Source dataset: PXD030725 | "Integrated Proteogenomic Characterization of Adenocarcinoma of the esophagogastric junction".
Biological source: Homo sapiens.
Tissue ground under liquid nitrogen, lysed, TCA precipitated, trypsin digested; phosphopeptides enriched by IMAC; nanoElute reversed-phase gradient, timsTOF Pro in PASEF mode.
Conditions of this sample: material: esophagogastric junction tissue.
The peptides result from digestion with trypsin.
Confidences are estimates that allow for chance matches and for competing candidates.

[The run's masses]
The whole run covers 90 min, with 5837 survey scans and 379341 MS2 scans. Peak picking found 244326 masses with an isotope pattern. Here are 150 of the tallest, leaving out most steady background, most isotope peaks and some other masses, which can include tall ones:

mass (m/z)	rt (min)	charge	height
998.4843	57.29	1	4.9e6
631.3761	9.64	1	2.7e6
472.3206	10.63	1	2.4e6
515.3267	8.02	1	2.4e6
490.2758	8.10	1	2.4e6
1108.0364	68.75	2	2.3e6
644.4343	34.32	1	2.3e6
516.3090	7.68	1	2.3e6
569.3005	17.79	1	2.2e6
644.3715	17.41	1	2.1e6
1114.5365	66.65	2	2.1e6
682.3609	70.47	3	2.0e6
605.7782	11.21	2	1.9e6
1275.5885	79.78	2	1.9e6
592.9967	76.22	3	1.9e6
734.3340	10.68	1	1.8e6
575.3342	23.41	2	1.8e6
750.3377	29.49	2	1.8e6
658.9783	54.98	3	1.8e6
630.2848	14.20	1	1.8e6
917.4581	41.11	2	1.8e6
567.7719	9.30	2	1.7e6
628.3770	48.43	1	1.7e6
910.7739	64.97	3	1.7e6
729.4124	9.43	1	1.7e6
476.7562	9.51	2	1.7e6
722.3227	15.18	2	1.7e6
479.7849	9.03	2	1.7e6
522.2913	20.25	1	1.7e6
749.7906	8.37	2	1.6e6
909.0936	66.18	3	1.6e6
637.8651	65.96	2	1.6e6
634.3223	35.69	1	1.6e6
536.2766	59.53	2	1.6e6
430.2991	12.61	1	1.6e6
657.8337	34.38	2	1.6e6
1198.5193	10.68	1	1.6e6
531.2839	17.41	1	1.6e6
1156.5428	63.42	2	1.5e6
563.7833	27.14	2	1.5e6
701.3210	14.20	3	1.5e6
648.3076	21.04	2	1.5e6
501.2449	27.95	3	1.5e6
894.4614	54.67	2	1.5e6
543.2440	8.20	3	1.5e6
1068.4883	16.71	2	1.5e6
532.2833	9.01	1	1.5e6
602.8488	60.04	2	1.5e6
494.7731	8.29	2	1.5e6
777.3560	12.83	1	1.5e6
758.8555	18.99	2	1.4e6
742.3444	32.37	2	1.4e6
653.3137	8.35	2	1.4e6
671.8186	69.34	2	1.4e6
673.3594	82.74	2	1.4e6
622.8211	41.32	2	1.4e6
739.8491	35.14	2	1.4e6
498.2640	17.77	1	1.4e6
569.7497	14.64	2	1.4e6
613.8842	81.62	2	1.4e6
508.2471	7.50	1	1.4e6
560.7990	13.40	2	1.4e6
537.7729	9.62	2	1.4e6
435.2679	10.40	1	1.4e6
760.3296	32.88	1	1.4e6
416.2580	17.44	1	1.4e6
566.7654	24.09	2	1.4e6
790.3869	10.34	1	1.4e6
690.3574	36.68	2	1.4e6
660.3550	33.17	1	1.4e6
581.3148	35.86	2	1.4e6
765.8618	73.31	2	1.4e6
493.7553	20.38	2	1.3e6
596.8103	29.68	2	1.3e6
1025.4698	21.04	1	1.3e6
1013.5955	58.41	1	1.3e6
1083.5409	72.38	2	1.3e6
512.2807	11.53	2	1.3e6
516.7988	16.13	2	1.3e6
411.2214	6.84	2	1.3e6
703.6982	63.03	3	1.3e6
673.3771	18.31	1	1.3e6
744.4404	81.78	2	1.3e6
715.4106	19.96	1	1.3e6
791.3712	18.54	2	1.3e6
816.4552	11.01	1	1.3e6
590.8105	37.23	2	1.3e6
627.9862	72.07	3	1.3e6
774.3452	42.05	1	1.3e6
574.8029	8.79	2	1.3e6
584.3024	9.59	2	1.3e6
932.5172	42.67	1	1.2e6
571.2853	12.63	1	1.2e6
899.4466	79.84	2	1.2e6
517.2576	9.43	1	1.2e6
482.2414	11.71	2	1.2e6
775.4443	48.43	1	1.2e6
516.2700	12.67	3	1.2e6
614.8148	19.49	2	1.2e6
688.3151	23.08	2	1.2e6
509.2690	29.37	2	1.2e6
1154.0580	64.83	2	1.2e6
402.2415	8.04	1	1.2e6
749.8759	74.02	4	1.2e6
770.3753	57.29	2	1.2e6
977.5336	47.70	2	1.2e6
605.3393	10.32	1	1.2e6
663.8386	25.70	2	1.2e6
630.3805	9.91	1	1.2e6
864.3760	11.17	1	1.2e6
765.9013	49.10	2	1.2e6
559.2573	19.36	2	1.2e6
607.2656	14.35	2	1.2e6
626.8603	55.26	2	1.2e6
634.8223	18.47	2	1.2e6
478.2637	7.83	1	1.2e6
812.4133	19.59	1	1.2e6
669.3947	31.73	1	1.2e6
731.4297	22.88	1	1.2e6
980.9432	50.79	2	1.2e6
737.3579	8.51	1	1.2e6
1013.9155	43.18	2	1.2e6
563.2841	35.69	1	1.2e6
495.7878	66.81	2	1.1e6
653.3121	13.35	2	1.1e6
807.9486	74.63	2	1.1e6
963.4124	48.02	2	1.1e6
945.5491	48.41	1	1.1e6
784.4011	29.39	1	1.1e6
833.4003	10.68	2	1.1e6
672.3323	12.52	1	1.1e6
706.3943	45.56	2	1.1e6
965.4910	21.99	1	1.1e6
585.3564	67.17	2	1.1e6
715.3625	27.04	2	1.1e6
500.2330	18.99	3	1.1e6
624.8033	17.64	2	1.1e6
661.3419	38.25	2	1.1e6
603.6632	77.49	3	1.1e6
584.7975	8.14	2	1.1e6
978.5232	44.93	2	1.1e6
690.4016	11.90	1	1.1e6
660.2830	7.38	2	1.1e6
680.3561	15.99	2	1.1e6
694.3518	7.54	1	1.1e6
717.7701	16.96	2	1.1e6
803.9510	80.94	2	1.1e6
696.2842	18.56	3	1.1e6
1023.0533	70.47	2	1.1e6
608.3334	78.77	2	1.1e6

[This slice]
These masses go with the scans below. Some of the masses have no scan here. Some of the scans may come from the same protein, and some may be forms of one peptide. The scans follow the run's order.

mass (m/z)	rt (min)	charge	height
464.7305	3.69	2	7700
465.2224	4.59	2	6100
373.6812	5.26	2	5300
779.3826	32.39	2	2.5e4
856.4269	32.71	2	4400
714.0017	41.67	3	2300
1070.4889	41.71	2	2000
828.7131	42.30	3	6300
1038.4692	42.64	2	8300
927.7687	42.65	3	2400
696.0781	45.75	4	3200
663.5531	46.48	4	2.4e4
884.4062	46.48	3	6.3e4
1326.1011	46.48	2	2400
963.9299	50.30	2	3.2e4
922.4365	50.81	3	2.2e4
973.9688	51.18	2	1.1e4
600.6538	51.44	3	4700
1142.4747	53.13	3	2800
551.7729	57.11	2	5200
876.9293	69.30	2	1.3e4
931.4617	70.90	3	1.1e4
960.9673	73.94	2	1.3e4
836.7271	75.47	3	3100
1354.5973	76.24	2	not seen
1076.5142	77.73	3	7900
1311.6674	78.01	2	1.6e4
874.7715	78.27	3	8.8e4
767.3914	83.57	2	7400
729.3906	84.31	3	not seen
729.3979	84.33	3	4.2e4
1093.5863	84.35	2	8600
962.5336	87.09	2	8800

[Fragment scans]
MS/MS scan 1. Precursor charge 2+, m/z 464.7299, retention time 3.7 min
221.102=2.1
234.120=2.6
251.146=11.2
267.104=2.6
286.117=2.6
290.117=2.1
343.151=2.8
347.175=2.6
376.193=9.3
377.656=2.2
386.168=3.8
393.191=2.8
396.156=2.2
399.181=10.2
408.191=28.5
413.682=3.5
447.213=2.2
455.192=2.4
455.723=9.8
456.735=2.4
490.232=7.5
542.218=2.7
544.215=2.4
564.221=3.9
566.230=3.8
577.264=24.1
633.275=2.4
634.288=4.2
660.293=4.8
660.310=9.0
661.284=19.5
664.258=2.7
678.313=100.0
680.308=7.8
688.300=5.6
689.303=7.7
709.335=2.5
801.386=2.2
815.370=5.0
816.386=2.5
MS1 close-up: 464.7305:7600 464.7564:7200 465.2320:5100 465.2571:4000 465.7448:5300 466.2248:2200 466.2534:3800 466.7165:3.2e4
Interpretation: LHTSNSGGR
Confidence: 99%
From: Marginal zone B- and B1-cell-specific protein (MZB1, Q8WU39)
Explained peaks:
y4 376.193
y5 490.232
y6 577.264
y7 678.313
y8 815.370
y8^2 408.191
b2 251.146
y7-H2O 660.310
y7-NH3 661.284
y8-H2O^2 399.181
parent-H2O^2 455.723

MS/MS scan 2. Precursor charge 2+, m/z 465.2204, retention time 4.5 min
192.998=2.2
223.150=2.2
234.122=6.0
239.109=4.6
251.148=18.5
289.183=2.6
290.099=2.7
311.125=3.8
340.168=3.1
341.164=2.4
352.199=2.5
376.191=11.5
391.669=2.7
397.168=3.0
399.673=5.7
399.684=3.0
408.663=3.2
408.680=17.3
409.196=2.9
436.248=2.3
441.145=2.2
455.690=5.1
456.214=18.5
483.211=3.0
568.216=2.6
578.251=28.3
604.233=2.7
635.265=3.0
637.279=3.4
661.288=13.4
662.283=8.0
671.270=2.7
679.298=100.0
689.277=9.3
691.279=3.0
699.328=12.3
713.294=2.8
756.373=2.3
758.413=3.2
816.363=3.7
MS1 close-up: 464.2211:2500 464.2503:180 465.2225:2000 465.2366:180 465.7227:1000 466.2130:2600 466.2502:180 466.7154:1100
Compared with scan 1, the neutral mass is about 0.98 Da heavier. Shared peaks include scan 1's b2 and y4. Shifted by that mass, divided by the ion's charge: scan 1's y6 to 578.251, y7 to 679.298, y8 to 816.363, y8^2 to 408.680.
Interpretation: LHTSN[+0.9840]SGGR
Confidence: 95%
From: Marginal zone B- and B1-cell-specific protein (MZB1, Q8WU39)
Explained peaks:
y4 376.191
y6 578.251
y7 679.298
y8 816.363
y8^2 408.680
b2 251.148
b3 352.199
y7-H2O 661.288
y7-NH3 662.283
y8-H2O^2 399.673
parent-H2O^2 456.214
internal-SN[+0.9840]S 290.099

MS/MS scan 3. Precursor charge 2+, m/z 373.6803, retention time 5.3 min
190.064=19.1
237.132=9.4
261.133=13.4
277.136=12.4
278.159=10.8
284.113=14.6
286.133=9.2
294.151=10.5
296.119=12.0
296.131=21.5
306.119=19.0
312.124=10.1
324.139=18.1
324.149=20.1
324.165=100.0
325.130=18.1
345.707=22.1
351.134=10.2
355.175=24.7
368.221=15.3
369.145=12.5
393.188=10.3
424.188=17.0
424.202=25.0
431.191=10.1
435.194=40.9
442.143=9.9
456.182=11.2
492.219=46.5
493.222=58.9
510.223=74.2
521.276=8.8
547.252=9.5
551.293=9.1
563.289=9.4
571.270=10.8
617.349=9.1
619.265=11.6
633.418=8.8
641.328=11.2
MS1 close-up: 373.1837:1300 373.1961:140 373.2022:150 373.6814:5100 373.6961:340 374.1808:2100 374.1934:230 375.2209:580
Interpretation: VHGEPAH
Confidence: 95%
From: SUN domain-containing protein 2 (SUN2, Q9UH99)
Explained peaks:
y3 324.165
y5 510.223
y6^2 324.149
b2 237.132
b3 294.151
y4-H2O 435.194
y5-H2O 492.219

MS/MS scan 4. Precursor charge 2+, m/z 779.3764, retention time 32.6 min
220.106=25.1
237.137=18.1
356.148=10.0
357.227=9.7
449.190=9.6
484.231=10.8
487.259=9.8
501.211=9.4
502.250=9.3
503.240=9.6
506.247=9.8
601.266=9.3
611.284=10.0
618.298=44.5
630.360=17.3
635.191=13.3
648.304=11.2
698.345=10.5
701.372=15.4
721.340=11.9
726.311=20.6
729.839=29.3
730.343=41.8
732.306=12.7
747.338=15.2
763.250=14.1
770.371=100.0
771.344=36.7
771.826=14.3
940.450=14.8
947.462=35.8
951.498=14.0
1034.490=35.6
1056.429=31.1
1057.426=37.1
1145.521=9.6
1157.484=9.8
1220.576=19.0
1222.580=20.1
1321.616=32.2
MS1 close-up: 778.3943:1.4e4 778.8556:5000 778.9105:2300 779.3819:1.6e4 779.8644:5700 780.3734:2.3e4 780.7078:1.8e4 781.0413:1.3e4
Interpretation: VHTWSSLEPVC[+57.0215]SR
Confidence: 99%
From: Beta-mannosidase (MANBA, O00462)
Explained peaks:
y5 618.298
y6 747.338
y8 947.462
y9 1034.490
y10 1220.576
y11 1321.616
y12^2 729.839
b2 237.137
b5 611.284
b8 940.450
y4-H2O 503.240
y5-NH3 601.266
y12-NH3^2 721.340
b4-H2O 506.247
parent-H2O^2 770.371
y12^2 iso1 730.343

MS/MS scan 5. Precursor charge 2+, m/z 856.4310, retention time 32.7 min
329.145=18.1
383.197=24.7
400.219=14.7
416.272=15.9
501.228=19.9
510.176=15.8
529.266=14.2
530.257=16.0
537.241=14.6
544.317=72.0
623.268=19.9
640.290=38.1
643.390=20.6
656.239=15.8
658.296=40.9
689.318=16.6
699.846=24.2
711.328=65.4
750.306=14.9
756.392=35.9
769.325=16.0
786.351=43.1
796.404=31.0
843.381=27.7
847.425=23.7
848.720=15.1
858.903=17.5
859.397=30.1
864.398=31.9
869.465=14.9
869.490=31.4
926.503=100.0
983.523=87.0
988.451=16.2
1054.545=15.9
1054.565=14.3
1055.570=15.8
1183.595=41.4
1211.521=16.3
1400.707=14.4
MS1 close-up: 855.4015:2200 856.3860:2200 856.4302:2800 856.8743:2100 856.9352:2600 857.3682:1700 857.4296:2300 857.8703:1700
Interpretation: EALSQEAGGPEVQQLR
Confidence: 99%
From: Kelch-like protein 42 (KLHL42, Q9P2K6)
Explained peaks:
y4 544.317
y5 643.390
y7 869.490
y8 926.503
y9 983.523
y10 1054.565
y11 1183.595
y13^2 699.846
y14^2 756.392
b5 529.266
b6 658.296
b8 786.351
b9 843.381
b4-H2O 383.197
b6-H2O 640.290
b7-H2O 711.328
b8-NH3 769.325
parent-H2O^2 847.425
internal-QEA 329.145
internal-ALSQ 400.219
y10 iso1 1055.570

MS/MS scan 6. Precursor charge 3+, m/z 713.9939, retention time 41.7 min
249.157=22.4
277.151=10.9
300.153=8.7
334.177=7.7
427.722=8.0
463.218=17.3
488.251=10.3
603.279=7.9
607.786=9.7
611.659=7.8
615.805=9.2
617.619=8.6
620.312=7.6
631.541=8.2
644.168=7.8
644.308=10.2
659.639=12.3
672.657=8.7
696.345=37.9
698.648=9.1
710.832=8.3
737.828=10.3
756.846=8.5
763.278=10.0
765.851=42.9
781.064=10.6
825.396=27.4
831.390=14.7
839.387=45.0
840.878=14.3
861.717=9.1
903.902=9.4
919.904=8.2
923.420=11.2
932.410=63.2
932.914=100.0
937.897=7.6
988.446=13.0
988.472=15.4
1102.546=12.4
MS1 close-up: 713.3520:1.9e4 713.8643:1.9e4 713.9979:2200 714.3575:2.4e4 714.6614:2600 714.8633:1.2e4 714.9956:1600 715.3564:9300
Interpretation: YLGEFGEDQIYEAHQQGR
Confidence: 90%
From: Marginal zone B- and B1-cell-specific protein (MZB1, Q8WU39)
Explained peaks:
y4 488.251
y6 696.345
y7 825.396
y8 988.472
y13^2 765.851
y14^2 839.387
y15^2 903.902
y16^2 932.410
y17^3 659.639
b2 277.151
b3 334.177
b4 463.218
y13-H2O^2 756.846
y16-H2O^2 923.420
a2 249.157
internal-LGE 300.153
y16^2 iso1 932.914

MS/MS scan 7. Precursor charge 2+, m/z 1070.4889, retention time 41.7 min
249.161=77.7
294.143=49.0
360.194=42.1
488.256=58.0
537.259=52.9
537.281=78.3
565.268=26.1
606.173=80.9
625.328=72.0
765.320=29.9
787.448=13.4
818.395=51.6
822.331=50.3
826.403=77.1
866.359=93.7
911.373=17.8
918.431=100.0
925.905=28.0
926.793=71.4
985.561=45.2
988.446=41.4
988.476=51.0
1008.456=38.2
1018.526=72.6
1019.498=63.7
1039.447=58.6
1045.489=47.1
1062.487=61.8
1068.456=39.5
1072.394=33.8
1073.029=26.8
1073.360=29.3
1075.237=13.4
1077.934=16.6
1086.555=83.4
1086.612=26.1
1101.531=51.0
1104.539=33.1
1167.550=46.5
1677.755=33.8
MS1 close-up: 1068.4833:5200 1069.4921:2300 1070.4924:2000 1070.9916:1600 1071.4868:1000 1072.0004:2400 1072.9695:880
Interpretation: YLGEFGEDQIYEAHQQGR
Confidence: 85%
Runners-up: anything else (confidence 15%)
From: Marginal zone B- and B1-cell-specific protein (MZB1, Q8WU39)
Explained peaks:
y3 360.194
y4 488.256
y5 625.328
y8 988.446
y9 1101.531
y14 1677.755
b8 911.373
b9 1039.447
a2 249.161

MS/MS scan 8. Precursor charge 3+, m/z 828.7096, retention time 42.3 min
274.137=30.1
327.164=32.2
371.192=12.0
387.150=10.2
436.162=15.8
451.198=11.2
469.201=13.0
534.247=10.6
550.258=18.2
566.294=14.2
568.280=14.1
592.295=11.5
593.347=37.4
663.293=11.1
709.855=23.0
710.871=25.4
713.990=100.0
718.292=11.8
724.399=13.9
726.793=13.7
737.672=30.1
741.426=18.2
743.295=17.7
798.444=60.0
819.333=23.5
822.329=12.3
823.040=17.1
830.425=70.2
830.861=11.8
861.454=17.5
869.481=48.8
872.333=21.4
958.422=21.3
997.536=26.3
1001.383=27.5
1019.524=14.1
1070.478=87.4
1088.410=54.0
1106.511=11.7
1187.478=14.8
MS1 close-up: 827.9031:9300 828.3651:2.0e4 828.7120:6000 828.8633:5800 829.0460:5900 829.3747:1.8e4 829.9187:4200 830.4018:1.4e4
Interpretation: TATAPQLDDEEMYSAHMPAHLR
Confidence: 90%
From: Marginal zone B- and B1-cell-specific protein (MZB1, Q8WU39)
Explained peaks:
y5 593.347
y6 724.399
y7 861.454
y9 1019.524
y18^2 1070.478
y19^3 737.672
b3 274.137
b4-H2O 327.164
parent-NH3^3 823.040

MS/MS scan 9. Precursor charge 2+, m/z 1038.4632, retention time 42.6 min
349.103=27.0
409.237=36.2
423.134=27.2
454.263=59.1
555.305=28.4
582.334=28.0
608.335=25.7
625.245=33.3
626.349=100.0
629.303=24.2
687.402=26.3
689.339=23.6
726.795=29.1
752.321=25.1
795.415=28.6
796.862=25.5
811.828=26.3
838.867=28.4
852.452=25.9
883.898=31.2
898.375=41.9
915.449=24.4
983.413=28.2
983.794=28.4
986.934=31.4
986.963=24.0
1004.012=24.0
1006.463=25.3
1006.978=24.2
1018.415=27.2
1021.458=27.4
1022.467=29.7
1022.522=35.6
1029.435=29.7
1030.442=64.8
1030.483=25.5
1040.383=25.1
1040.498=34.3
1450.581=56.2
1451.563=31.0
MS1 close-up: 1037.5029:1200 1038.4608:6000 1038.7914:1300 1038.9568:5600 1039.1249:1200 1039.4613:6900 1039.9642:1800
Interpretation: APLTATAPQLDDEEM[+15.9949]YSAH
Confidence: 40%
Runners-up: anything else (confidence 60%)
From: Marginal zone B- and B1-cell-specific protein (MZB1, Q8WU39), if the peptide is right
Explained peaks:
y12 1450.581
y14^2 811.828
b5 454.263
b6 555.305
b7 626.349
b7-H2O 608.335
parent-CH4SO^2 1006.463
parent-H2O^2 1029.435

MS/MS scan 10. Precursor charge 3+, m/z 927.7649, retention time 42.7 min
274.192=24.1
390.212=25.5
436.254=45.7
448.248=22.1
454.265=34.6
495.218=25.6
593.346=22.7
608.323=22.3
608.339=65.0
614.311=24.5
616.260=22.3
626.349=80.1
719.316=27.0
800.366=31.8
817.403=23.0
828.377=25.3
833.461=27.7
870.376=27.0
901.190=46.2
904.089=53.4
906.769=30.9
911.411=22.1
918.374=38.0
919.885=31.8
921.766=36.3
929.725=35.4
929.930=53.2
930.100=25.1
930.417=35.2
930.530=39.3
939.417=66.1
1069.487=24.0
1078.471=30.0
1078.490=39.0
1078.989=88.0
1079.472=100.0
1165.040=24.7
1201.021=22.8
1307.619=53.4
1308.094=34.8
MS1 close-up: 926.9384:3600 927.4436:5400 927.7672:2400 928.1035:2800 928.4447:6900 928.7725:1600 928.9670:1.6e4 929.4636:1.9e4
Interpretation: APLTATAPQLDDEEM[+15.9949]YSAHMPAHLR
Confidence: 40%
Runners-up: APLTATAPQLDDEEMYSAHM[+15.9949]PAHLR (confidence 20%); anything else (confidence 40%)
The doubt is over which residue is modified.
From: Marginal zone B- and B1-cell-specific protein (MZB1, Q8WU39), if the peptide is right
Explained peaks (first sequence):
y5 593.346
y18^2 1078.471
y24^3 904.089
b5 454.265
b7 626.349
y18-H2O^2 1069.487
b5-H2O 436.254
b7-H2O 608.339
b9-H2O 833.461
parent-H2O^3 921.766

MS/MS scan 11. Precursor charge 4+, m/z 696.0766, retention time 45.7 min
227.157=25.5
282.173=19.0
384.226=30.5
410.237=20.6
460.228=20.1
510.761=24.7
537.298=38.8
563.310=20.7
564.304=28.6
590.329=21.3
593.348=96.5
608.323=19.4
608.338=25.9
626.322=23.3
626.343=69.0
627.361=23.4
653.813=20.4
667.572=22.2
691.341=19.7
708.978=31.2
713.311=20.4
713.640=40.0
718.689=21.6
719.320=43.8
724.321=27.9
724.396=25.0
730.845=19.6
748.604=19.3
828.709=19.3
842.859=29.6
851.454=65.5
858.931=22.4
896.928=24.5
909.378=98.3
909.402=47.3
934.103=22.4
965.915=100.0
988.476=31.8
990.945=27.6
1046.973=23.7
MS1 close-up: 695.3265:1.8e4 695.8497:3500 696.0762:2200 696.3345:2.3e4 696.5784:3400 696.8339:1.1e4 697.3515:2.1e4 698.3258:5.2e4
Interpretation: APLTATAPQLDDEEM[+15.9949]YSAHMPAHLR
Confidence: 50%
Runners-up: APLTATAPQLDDEEMYSAHM[+15.9949]PAHLR (confidence 5%); anything else (confidence 45%)
The doubt is over which residue is modified.
From: Marginal zone B- and B1-cell-specific protein (MZB1, Q8WU39), if the peptide is right
Explained peaks (first sequence):
y5 593.348
y6 724.396
y15^2 909.378
y16^2 965.915
y18^3 719.320
b7 626.343
b9 851.454
y14-H2O^2 842.859
b6-H2O 537.298
b7-H2O 608.338
internal-APQL 410.237

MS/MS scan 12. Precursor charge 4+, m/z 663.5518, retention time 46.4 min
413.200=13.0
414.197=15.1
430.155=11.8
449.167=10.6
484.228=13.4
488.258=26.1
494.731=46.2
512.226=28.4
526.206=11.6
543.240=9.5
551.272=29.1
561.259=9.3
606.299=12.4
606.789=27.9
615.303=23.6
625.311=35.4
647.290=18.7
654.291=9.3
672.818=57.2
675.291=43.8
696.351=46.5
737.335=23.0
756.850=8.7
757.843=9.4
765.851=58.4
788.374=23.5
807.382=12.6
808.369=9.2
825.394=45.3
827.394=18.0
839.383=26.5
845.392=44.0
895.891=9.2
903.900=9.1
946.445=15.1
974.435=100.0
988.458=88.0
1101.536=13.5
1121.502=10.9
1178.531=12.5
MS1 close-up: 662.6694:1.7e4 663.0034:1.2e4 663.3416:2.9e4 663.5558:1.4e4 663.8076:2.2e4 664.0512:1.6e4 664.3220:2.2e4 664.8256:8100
Against scan 7, the neutral mass is about 511.21 Da heavier. Shared peaks include scan 7's y4, y8 and y9.
Interpretation: TC[+57.0215]LHYLGEFGEDQIYEAHQQGR
Confidence: 99%
From: Marginal zone B- and B1-cell-specific protein (MZB1, Q8WU39)
Explained peaks:
y4 488.258
y5 625.311
y6 696.351
y7 825.394
y7^2 413.200
y8 988.458
y8^2 494.731
y9 1101.536
y9^2 551.272
y10^2 615.303
y11^2 672.818
y12^2 737.335
y13^2 765.851
y14^2 839.383
y15^2 903.900
b4 512.226
b5 675.291
b6 788.374
b7 845.392
b8 974.435
b9 1121.502
b9^2 561.259
b10 1178.531
b11^2 654.291
y7-H2O 807.382
y7-NH3 808.369
y10-H2O^2 606.299
y10-NH3^2 606.789
y13-H2O^2 756.850
b7-H2O 827.394
b7-H2O^2 414.197
a8 946.445
internal-GEDQ 430.155
internal-FGED 449.167

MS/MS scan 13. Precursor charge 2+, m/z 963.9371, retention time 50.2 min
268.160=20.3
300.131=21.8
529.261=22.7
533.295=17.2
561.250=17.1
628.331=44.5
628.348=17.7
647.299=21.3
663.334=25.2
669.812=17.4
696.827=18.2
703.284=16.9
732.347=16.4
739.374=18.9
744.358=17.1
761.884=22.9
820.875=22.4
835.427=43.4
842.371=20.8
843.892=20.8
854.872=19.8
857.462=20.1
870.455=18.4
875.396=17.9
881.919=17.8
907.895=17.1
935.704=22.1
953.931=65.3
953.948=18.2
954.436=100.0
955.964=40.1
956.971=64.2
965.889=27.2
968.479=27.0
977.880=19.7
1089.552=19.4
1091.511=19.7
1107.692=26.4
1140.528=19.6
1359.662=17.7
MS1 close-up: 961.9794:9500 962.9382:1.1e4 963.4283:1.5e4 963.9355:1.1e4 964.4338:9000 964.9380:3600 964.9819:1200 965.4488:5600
Interpretation: ISSASDC[+57.0215]INSMVEGSELK
Confidence: 60%
Runners-up: anything else (confidence 40%)
From: Inactive phospholipase C-like protein 2 (PLCL2, Q9UPR0), if the peptide is right
Explained peaks:
y5 533.295
b6 561.250
y16-H2O^2 854.872
b7-H2O 703.284

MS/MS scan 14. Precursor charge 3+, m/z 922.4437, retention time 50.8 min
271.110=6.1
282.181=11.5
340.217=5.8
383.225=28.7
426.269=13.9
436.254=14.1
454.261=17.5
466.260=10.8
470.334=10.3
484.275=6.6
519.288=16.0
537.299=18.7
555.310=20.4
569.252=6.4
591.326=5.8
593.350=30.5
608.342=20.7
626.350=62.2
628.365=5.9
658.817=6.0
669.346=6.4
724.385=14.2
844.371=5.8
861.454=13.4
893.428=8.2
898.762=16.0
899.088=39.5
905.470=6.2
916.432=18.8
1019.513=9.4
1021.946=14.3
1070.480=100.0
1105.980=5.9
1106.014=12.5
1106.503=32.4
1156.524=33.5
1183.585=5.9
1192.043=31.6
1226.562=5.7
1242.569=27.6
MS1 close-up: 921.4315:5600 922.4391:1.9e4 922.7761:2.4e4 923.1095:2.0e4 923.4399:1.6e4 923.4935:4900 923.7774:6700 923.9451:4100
Against scan 8, the neutral mass is about 281.20 Da heavier. Shared peaks include scan 8's y5, y6, y7, y9 and y18^2.
Interpretation: APLTATAPQLDDEEMYSAHMPAHLR
Confidence: 90%
From: Marginal zone B- and B1-cell-specific protein (MZB1, Q8WU39)
Explained peaks:
y5 593.350
y6 724.385
y7 861.454
y9 1019.513
y17^2 1021.946
y18^2 1070.480
y19^2 1106.014
y20^2 1156.524
y21^2 1192.043
y22^2 1242.569
y24^3 898.762
b3 282.181
b4 383.225
b5 454.261
b6 555.310
b7 626.350
b5-H2O 436.254
b6-H2O 537.299
b7-H2O 608.342
a5 426.269
parent-H2O^3 916.432
internal-PLTAT 484.275
internal-PQLDD 569.252

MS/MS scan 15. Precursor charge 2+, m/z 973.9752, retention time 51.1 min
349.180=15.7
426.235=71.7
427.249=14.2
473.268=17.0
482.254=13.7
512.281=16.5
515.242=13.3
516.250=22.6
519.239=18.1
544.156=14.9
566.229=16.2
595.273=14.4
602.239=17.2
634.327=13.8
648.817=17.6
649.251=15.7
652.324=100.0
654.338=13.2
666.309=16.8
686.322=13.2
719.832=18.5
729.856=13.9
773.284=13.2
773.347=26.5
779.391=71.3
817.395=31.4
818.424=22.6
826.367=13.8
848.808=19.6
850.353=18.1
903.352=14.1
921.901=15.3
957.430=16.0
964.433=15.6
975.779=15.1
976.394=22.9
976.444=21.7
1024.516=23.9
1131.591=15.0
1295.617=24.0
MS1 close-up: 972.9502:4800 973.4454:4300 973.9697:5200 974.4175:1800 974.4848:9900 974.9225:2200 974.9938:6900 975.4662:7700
Interpretation: EPAPAEALPQQYPEPAPAA
Confidence: 80%
Runners-up: anything else (confidence 20%)
From: Interferon regulatory factor 2-binding protein 1 (IRF2BP1, Q8IU81), if the peptide is right
Explained peaks:
y5 426.235
y7 652.324
b6 595.273
b7 666.309
b8 779.391
b12 1295.617
y7-H2O 634.327

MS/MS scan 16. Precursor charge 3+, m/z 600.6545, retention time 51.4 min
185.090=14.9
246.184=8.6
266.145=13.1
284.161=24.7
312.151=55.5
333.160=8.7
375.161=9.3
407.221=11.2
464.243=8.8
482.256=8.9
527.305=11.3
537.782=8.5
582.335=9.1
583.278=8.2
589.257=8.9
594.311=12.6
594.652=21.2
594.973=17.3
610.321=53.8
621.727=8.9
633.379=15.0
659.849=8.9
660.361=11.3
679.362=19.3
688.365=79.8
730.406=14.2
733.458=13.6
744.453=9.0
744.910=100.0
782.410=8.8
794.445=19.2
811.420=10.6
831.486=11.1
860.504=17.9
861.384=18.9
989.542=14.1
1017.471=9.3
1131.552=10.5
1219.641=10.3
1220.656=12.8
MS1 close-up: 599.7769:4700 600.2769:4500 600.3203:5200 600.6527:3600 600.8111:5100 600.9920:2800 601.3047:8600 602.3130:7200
Interpretation: [+26.0157]-EGVIGVTEEQVHHIVK
Confidence: 85%
Runners-up: anything else (confidence 15%)
From: SUN domain-containing protein 2 (SUN2, Q9UH99)
Explained peaks:
y2 246.184
y5 633.379
y7 860.504
y8 989.542
y10 1219.641
y10^2 610.321
y11^2 659.849
y12^2 688.365
y13^2 744.910
y14^2 794.445
b3 312.151
b5 482.256
b8 811.420
y12-H2O^2 679.362
b4-H2O 407.221
b5-H2O 464.243
a2 185.090
a3 284.161
parent-H2O^3 594.652
parent-NH3^3 594.973

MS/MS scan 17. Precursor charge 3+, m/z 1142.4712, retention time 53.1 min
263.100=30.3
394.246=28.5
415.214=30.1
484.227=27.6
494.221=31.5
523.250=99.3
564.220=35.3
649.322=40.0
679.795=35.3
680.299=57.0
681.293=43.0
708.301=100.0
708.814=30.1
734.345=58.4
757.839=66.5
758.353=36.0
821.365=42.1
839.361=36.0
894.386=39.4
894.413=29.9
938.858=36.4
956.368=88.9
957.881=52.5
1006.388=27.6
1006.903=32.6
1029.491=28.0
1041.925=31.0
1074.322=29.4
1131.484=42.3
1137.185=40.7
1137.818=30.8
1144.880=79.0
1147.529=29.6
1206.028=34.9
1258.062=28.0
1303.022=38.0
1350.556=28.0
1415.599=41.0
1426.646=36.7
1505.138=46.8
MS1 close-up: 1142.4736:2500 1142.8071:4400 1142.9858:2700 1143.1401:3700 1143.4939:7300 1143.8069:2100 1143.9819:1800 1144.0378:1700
Interpretation: ATEDFLGSSSGYSSEDDYVGYSDVDQQSSSSR
Confidence: 90%
From: SUN domain-containing protein 2 (SUN2, Q9UH99)
Explained peaks:
y5 523.250
y8 894.386
y12^2 679.795
y13 1415.599
y13^2 708.301
y14^2 757.839
y15^2 839.361
y24^2 1303.022
y28^2 1505.138
b5 564.220
b7 734.345
b8 821.365
y12^2 iso1 680.299

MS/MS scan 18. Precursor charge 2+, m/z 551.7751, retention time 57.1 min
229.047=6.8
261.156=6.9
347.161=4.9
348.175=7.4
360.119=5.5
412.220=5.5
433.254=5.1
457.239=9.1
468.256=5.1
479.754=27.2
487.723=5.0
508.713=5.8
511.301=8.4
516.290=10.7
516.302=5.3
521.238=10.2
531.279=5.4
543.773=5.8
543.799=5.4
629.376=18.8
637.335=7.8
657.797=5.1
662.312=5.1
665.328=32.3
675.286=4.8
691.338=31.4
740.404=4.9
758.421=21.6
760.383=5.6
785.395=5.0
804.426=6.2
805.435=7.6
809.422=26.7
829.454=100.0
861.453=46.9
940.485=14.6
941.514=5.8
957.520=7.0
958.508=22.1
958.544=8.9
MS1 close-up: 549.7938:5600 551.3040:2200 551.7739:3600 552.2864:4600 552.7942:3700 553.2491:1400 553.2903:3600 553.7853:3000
Interpretation: GSPGLSFYFK
Confidence: 99%
From: Beta-mannosidase (MANBA, O00462)
Explained peaks:
y3 457.239
y5 691.338
y6 804.426
y7 861.453
y8 958.508
y8^2 479.754
b5 412.220
y8-H2O 940.485
internal-PGLSFY 665.328

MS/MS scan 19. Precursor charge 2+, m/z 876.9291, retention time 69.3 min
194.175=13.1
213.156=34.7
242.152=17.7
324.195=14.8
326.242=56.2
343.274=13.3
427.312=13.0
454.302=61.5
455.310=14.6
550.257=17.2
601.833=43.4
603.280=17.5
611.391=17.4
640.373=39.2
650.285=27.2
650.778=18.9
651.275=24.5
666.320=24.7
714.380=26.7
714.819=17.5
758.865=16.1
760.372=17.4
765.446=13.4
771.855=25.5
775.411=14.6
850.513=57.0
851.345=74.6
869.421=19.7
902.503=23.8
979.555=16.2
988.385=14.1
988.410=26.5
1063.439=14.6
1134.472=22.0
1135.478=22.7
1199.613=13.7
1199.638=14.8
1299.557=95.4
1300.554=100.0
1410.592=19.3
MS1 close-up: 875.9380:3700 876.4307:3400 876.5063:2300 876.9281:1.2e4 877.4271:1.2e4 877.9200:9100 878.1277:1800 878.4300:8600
Interpretation: VILQPDVHPGNC[+57.0215]WAF
Confidence: 90%
From: SUN domain-containing protein 2 (SUN2, Q9UH99)
Explained peaks:
y7 851.345
y8 988.410
y11 1299.557
y11^2 650.285
b2 213.156
b3 326.242
b4 454.302
b7 765.446
b8 902.503
b13^2 758.865
y12-NH3 1410.592
y11 iso1 1300.554

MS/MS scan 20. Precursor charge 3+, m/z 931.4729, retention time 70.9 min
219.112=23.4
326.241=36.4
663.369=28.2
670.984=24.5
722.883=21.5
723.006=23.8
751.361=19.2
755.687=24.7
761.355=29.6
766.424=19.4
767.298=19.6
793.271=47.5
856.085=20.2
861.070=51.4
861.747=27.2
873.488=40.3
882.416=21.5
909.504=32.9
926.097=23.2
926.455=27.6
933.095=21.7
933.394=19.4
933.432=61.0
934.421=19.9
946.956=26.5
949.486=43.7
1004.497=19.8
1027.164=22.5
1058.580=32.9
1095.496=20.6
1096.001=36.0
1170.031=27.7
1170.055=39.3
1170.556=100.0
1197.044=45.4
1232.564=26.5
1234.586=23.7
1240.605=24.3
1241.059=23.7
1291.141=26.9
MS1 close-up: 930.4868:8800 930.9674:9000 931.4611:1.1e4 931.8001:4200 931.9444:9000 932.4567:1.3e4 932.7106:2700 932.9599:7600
Interpretation: VILQPDVHPGNC[+57.0215]WAFQGPQGFAVVR
Confidence: 60%
Runners-up: anything else (confidence 40%)
From: SUN domain-containing protein 2 (SUN2, Q9UH99), if the peptide is right
Explained peaks:
y8 873.488
y10 1058.580
y21^2 1170.055
b3 326.241
y21^2 iso1 1170.556

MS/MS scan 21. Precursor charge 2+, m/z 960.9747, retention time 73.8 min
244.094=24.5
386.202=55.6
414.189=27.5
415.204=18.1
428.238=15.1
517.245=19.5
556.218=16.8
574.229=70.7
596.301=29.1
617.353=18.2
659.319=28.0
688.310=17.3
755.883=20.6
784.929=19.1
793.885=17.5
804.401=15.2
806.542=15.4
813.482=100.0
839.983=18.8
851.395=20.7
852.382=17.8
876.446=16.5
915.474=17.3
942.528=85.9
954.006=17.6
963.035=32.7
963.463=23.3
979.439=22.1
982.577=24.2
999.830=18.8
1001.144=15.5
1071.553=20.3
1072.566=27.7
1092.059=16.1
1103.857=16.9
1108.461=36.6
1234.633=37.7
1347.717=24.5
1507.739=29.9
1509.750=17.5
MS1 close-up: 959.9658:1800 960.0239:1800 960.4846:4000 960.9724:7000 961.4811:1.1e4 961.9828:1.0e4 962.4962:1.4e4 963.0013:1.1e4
Interpretation: GGEAVC[+57.0215]LYEEPVSELLR
Confidence: 99%
From: Beta-mannosidase (MANBA, O00462)
Explained peaks:
y5 617.353
y7 813.482
y8 942.528
y9 1071.553
y10 1234.633
y11 1347.717
y12 1507.739
b3 244.094
b6 574.229
b10 1108.461
b6-H2O 556.218

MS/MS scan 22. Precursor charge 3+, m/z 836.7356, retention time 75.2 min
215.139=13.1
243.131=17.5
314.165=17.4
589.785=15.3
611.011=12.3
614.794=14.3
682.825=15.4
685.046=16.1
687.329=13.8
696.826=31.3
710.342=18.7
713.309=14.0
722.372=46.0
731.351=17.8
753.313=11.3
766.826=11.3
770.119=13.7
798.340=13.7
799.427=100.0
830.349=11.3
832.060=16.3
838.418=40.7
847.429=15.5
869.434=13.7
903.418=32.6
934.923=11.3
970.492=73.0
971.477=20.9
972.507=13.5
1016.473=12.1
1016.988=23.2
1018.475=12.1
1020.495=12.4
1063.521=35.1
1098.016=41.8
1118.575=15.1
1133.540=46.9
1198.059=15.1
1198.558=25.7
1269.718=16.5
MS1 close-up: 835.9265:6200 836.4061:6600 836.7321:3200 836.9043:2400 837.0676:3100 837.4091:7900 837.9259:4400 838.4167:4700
Interpretation: IEAYNIC[+57.0215]HLNYFTFSPIYDK
Confidence: 90%
From: Beta-mannosidase (MANBA, O00462)
Explained peaks:
y6 722.372
y7 869.434
y8 970.492
y16^2 1016.473
y17^2 1098.016
y18^2 1133.540
y19^2 1198.059
b2 243.131
b3 314.165
b10^2 614.794
b6-NH3 687.329
a2 215.139
y19^2 iso1 1198.558

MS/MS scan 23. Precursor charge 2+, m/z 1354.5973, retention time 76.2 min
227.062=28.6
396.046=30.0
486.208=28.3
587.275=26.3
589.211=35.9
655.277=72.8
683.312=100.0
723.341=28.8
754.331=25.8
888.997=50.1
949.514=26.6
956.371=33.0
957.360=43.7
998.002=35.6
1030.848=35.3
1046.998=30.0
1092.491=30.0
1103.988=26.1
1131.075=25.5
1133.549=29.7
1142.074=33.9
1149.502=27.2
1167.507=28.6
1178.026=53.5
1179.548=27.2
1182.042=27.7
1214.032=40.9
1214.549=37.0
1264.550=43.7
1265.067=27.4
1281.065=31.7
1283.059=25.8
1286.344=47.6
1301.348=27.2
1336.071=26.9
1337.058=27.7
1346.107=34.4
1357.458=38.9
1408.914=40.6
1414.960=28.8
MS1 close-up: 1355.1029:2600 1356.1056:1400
Interpretation: FTYDQDGEPIQTFHFQAPTMATY
Confidence: 65%
Runners-up: anything else (confidence 35%)
From: SUN domain-containing protein 2 (SUN2, Q9UH99), if the peptide is right
Explained peaks:
y6 683.312
y22^2 1281.065
b5 655.277
b8 956.371
b20^2 1178.026
y10-NH3 1149.502
b19-NH3^2 1103.988
parent-NH3^2 1346.107

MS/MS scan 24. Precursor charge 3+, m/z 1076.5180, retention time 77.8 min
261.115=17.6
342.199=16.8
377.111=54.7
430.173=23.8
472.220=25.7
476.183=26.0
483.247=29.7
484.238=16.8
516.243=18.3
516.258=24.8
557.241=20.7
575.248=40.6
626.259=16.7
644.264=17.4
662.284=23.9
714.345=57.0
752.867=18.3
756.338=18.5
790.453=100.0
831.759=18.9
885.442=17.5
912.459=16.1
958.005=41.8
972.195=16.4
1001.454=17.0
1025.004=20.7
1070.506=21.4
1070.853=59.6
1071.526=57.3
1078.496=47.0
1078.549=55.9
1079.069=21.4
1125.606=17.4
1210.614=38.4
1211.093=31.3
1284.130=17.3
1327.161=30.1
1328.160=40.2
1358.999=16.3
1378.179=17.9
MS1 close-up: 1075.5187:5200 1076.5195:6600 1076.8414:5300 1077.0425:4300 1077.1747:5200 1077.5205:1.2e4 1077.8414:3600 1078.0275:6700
Interpretation: ESC[+57.0215]VVSFYLSADHELLSPTNYHFLSSPK
Confidence: 60%
Runners-up: anything else (confidence 40%)
From: Beta-mannosidase (MANBA, O00462), if the peptide is right
Explained peaks:
y23^2 1327.161
b3 377.111
b4 476.183
b5 575.248
b6 662.284
b5-H2O 557.241
b6-H2O 644.264
parent-H2O^3 1070.506
parent-NH3^3 1070.853

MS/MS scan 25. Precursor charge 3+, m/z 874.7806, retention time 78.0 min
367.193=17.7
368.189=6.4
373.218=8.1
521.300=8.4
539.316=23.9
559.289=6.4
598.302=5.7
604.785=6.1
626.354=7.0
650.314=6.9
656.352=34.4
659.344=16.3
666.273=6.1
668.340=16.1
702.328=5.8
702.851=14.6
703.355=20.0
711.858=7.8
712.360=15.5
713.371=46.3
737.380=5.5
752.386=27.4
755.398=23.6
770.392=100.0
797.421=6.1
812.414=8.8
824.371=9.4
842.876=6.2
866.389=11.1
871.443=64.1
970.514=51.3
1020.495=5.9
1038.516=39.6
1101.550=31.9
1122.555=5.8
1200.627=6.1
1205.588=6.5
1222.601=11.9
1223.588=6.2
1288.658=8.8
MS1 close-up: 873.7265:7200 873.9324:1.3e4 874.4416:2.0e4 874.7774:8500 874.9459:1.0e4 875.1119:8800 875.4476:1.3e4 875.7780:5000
Interpretation: LTGPGLSEGPEPSISVMVTGGPWPTR
Confidence: 99%
From: Marginal zone B- and B1-cell-specific protein (MZB1, Q8WU39)
Explained peaks:
y3 373.218
y4 559.289
y5 656.352
y6 713.371
y7 770.392
y8 871.443
y9 970.514
y10 1101.550
y11 1200.627
b6 539.316
b7 626.354
b8 755.398
b9 812.414
b11 1038.516
b13 1222.601
y7-H2O 752.386
b6-H2O 521.300
b8-H2O 737.380
b11-H2O 1020.495

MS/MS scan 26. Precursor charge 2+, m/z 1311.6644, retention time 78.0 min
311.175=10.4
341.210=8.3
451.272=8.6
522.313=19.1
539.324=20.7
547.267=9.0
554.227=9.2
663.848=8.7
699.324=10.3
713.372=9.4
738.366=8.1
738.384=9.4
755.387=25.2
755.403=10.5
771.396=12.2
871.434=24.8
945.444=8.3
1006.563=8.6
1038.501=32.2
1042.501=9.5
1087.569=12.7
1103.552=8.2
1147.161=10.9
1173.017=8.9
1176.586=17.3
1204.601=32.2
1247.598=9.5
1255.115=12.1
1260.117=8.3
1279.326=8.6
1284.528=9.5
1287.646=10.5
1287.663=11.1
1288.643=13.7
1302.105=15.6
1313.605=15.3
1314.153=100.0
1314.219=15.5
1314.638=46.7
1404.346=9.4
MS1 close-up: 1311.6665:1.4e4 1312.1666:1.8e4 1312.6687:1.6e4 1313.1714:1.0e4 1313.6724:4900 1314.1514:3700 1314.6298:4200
Same neutral mass as scan 25, at another charge and at about the same time. Recurring here: scan 25's b6, b8, b11, y6 and y8.
Interpretation: LTGPGLSEGPEPSISVMVTGGPWPTR
Confidence: 90%
From: Marginal zone B- and B1-cell-specific protein (MZB1, Q8WU39)
Explained peaks:
y6 713.372
y8 871.434
y12 1287.646
y20^2 1042.501
y24^2 1204.601
y25^2 1255.115
b6 539.324
b8 755.387
b11 1038.501
y12 iso1 1288.643

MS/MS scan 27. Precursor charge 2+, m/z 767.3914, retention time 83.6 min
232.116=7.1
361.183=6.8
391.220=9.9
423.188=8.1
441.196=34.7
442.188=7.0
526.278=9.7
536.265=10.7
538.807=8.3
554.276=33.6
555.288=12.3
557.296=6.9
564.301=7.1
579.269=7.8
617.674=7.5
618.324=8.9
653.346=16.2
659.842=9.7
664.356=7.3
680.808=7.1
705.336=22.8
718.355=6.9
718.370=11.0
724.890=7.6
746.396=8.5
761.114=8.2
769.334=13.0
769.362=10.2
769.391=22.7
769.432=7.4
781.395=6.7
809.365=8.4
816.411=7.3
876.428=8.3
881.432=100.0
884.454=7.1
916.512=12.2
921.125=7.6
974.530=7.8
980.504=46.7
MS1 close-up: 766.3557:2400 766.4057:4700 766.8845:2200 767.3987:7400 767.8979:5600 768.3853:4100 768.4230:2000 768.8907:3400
Interpretation: ELS[-18.0106]ELVYTDVLDR
Confidence: 20%
Runners-up: E[-18.0106]LSELVYTDVLDR (confidence 10%); ELSE[-18.0106]LVYTDVLDR (confidence 10%); anything else (confidence 60%)
The doubt is over which residue is modified.
From: Marginal zone B- and B1-cell-specific protein (MZB1, Q8WU39), if the peptide is right
Explained peaks (first sequence):
y6 718.370
y7 881.432
y8 980.504
b4 441.196
b5 554.276
b6 653.346
b7 816.411
b4-H2O 423.188
b5-H2O 536.265

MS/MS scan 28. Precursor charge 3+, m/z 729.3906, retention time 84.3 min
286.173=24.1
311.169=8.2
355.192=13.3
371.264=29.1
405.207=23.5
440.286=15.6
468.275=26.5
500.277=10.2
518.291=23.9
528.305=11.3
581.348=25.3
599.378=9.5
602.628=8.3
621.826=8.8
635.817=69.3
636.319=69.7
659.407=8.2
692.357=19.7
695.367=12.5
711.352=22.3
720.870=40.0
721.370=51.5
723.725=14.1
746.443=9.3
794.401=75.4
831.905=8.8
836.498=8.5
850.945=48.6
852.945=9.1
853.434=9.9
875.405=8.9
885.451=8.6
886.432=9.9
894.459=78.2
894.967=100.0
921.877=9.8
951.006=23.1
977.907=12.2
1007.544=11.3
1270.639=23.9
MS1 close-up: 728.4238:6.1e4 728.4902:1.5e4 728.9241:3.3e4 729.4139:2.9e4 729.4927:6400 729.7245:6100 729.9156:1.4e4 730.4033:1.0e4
Interpretation: TALLSLFGIPLWYHSQSPR
Confidence: 99%
From: SUN domain-containing protein 2 (SUN2, Q9UH99)
Explained peaks:
y6 711.352
y10 1270.639
y10^2 635.817
y11^2 692.357
y12^2 720.870
y13^2 794.401
y14^2 850.945
y15^2 894.459
y16^2 951.006
y17^2 1007.544
b3 286.173
b6 599.378
b7 746.443
y15-H2O^2 885.451
b5-H2O 468.275
parent-NH3^3 723.725
y10^2 iso1 636.319
y12^2 iso1 721.370
y15^2 iso1 894.967

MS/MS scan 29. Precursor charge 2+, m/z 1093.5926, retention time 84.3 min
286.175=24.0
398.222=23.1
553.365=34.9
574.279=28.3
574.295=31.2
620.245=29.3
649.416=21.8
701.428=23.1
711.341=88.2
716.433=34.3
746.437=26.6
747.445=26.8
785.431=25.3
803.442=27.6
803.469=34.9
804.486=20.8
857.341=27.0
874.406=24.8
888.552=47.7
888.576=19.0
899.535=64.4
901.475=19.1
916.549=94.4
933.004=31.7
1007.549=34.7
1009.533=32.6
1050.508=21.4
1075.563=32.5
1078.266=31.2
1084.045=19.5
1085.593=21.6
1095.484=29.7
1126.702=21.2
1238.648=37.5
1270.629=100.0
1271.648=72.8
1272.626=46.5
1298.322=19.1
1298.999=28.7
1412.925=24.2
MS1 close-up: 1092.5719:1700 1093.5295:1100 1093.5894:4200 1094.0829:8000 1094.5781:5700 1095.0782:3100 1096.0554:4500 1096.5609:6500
The same neutral mass as scan 28, in a different charge state and at about the same time. Shared peaks include that scan's b3, b7, y6, y10 and y17^2.
Interpretation: TALLSLFGIPLWYHSQSPR
Confidence: 99%
From: SUN domain-containing protein 2 (SUN2, Q9UH99)
Explained peaks:
y5 574.295
y6 711.341
y7 874.406
y10 1270.629
y17^2 1007.549
b3 286.175
b7 746.437
b8 803.469
b9 916.549
b11 1126.702
a9 888.552

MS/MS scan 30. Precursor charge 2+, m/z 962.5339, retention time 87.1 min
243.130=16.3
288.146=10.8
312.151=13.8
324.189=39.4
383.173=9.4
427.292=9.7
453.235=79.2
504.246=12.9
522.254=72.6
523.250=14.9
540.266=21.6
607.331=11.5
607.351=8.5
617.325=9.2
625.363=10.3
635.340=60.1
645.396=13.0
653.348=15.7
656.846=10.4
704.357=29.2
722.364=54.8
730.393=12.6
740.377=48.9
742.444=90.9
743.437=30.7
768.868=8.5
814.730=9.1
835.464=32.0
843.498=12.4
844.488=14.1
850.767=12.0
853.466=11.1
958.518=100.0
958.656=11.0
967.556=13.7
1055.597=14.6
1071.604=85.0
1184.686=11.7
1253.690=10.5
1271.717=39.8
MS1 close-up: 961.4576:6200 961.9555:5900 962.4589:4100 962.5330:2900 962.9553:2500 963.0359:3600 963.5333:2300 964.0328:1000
Interpretation: C[+57.0215]QLPALGLLQDIKDALR
Confidence: 50%
Runners-up: LSAASRVVSRAAVHC[+57.0215]ALR (confidence 10%); anything else (confidence 40%)
The fragments do not clearly separate these candidates.
From: E3 ubiquitin-protein ligase TRIM11 (TRIM11, Q96F44), if the peptide is right
Explained peaks (first sequence):
y8 958.518
y9 1071.604
y10 1184.686
b7 740.377
b8 853.466
b7-H2O 722.364

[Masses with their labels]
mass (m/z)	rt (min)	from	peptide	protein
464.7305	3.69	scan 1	LHTSNSGGR	MZB1
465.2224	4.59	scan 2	LHTSN[+0.9840]SGGR	MZB1
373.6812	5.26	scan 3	VHGEPAH	SUN2
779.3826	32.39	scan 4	VHTWSSLEPVC[+57.0215]SR	MANBA
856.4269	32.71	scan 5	EALSQEAGGPEVQQLR	KLHL42
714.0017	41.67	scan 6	YLGEFGEDQIYEAHQQGR	MZB1
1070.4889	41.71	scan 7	YLGEFGEDQIYEAHQQGR	MZB1
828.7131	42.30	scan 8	TATAPQLDDEEMYSAHMPAHLR	MZB1
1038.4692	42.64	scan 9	APLTATAPQLDDEEM[+15.9949]YSAH (only a guess)	MZB1, if the peptide is right
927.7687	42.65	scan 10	APLTATAPQLDDEEM[+15.9949]YSAHMPAHLR (only a guess)	MZB1, if the peptide is right
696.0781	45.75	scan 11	APLTATAPQLDDEEM[+15.9949]YSAHMPAHLR (uncertain)	MZB1, if the peptide is right
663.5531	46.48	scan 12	TC[+57.0215]LHYLGEFGEDQIYEAHQQGR	MZB1
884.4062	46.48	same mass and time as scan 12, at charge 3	TC[+57.0215]LHYLGEFGEDQIYEAHQQGR	MZB1
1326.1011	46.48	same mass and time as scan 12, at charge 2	TC[+57.0215]LHYLGEFGEDQIYEAHQQGR	MZB1
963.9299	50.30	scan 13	ISSASDC[+57.0215]INSMVEGSELK (uncertain)	PLCL2, if the peptide is right
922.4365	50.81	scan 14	APLTATAPQLDDEEMYSAHMPAHLR	MZB1
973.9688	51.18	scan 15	EPAPAEALPQQYPEPAPAA (uncertain)	IRF2BP1, if the peptide is right
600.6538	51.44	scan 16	[+26.0157]-EGVIGVTEEQVHHIVK	SUN2
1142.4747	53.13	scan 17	ATEDFLGSSSGYSSEDDYVGYSDVDQQSSSSR	SUN2
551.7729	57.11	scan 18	GSPGLSFYFK	MANBA
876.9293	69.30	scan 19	VILQPDVHPGNC[+57.0215]WAF	SUN2
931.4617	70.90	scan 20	VILQPDVHPGNC[+57.0215]WAFQGPQGFAVVR (uncertain)	SUN2, if the peptide is right
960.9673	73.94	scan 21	GGEAVC[+57.0215]LYEEPVSELLR	MANBA
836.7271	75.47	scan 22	IEAYNIC[+57.0215]HLNYFTFSPIYDK	MANBA
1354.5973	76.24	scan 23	FTYDQDGEPIQTFHFQAPTMATY (uncertain)	SUN2, if the peptide is right
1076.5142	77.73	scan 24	ESC[+57.0215]VVSFYLSADHELLSPTNYHFLSSPK (uncertain)	MANBA, if the peptide is right
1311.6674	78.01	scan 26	LTGPGLSEGPEPSISVMVTGGPWPTR	MZB1
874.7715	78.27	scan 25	LTGPGLSEGPEPSISVMVTGGPWPTR	MZB1
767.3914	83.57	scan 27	ELS[-18.0106]ELVYTDVLDR (only a guess)	MZB1, if the peptide is right
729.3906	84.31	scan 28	TALLSLFGIPLWYHSQSPR	SUN2
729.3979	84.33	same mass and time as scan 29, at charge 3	TALLSLFGIPLWYHSQSPR	SUN2
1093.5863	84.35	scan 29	TALLSLFGIPLWYHSQSPR	SUN2
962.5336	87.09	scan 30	C[+57.0215]QLPALGLLQDIKDALR (only a guess)	TRIM11, if the peptide is right

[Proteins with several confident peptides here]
- Scans 1, 2, 6, 7, 8, 12, 14, 25 and 26: 6 peptides of Marginal zone B- and B1-cell-specific protein (MZB1, Q8WU39). These scans cover residues 25-49, 71-79, 113-138 and 142-163 of its 189 residues. Scans 9, 10, 11 and 27 may belong here too.
- Scans 3, 16, 17, 19, 28 and 29: 5 peptides of SUN domain-containing protein 2 (SUN2, Q9UH99). These scans cover residues 123-154, 518-533, 571-604 and 711-717 of its 717 residues. Scans 20 and 23 may belong here too.
- Scans 4, 18, 21 and 22: 4 peptides of Beta-mannosidase (MANBA, O00462). These scans cover residues 207-226, 335-344, 722-734 and 743-759 of its 879 residues. Scan 24 may belong here too.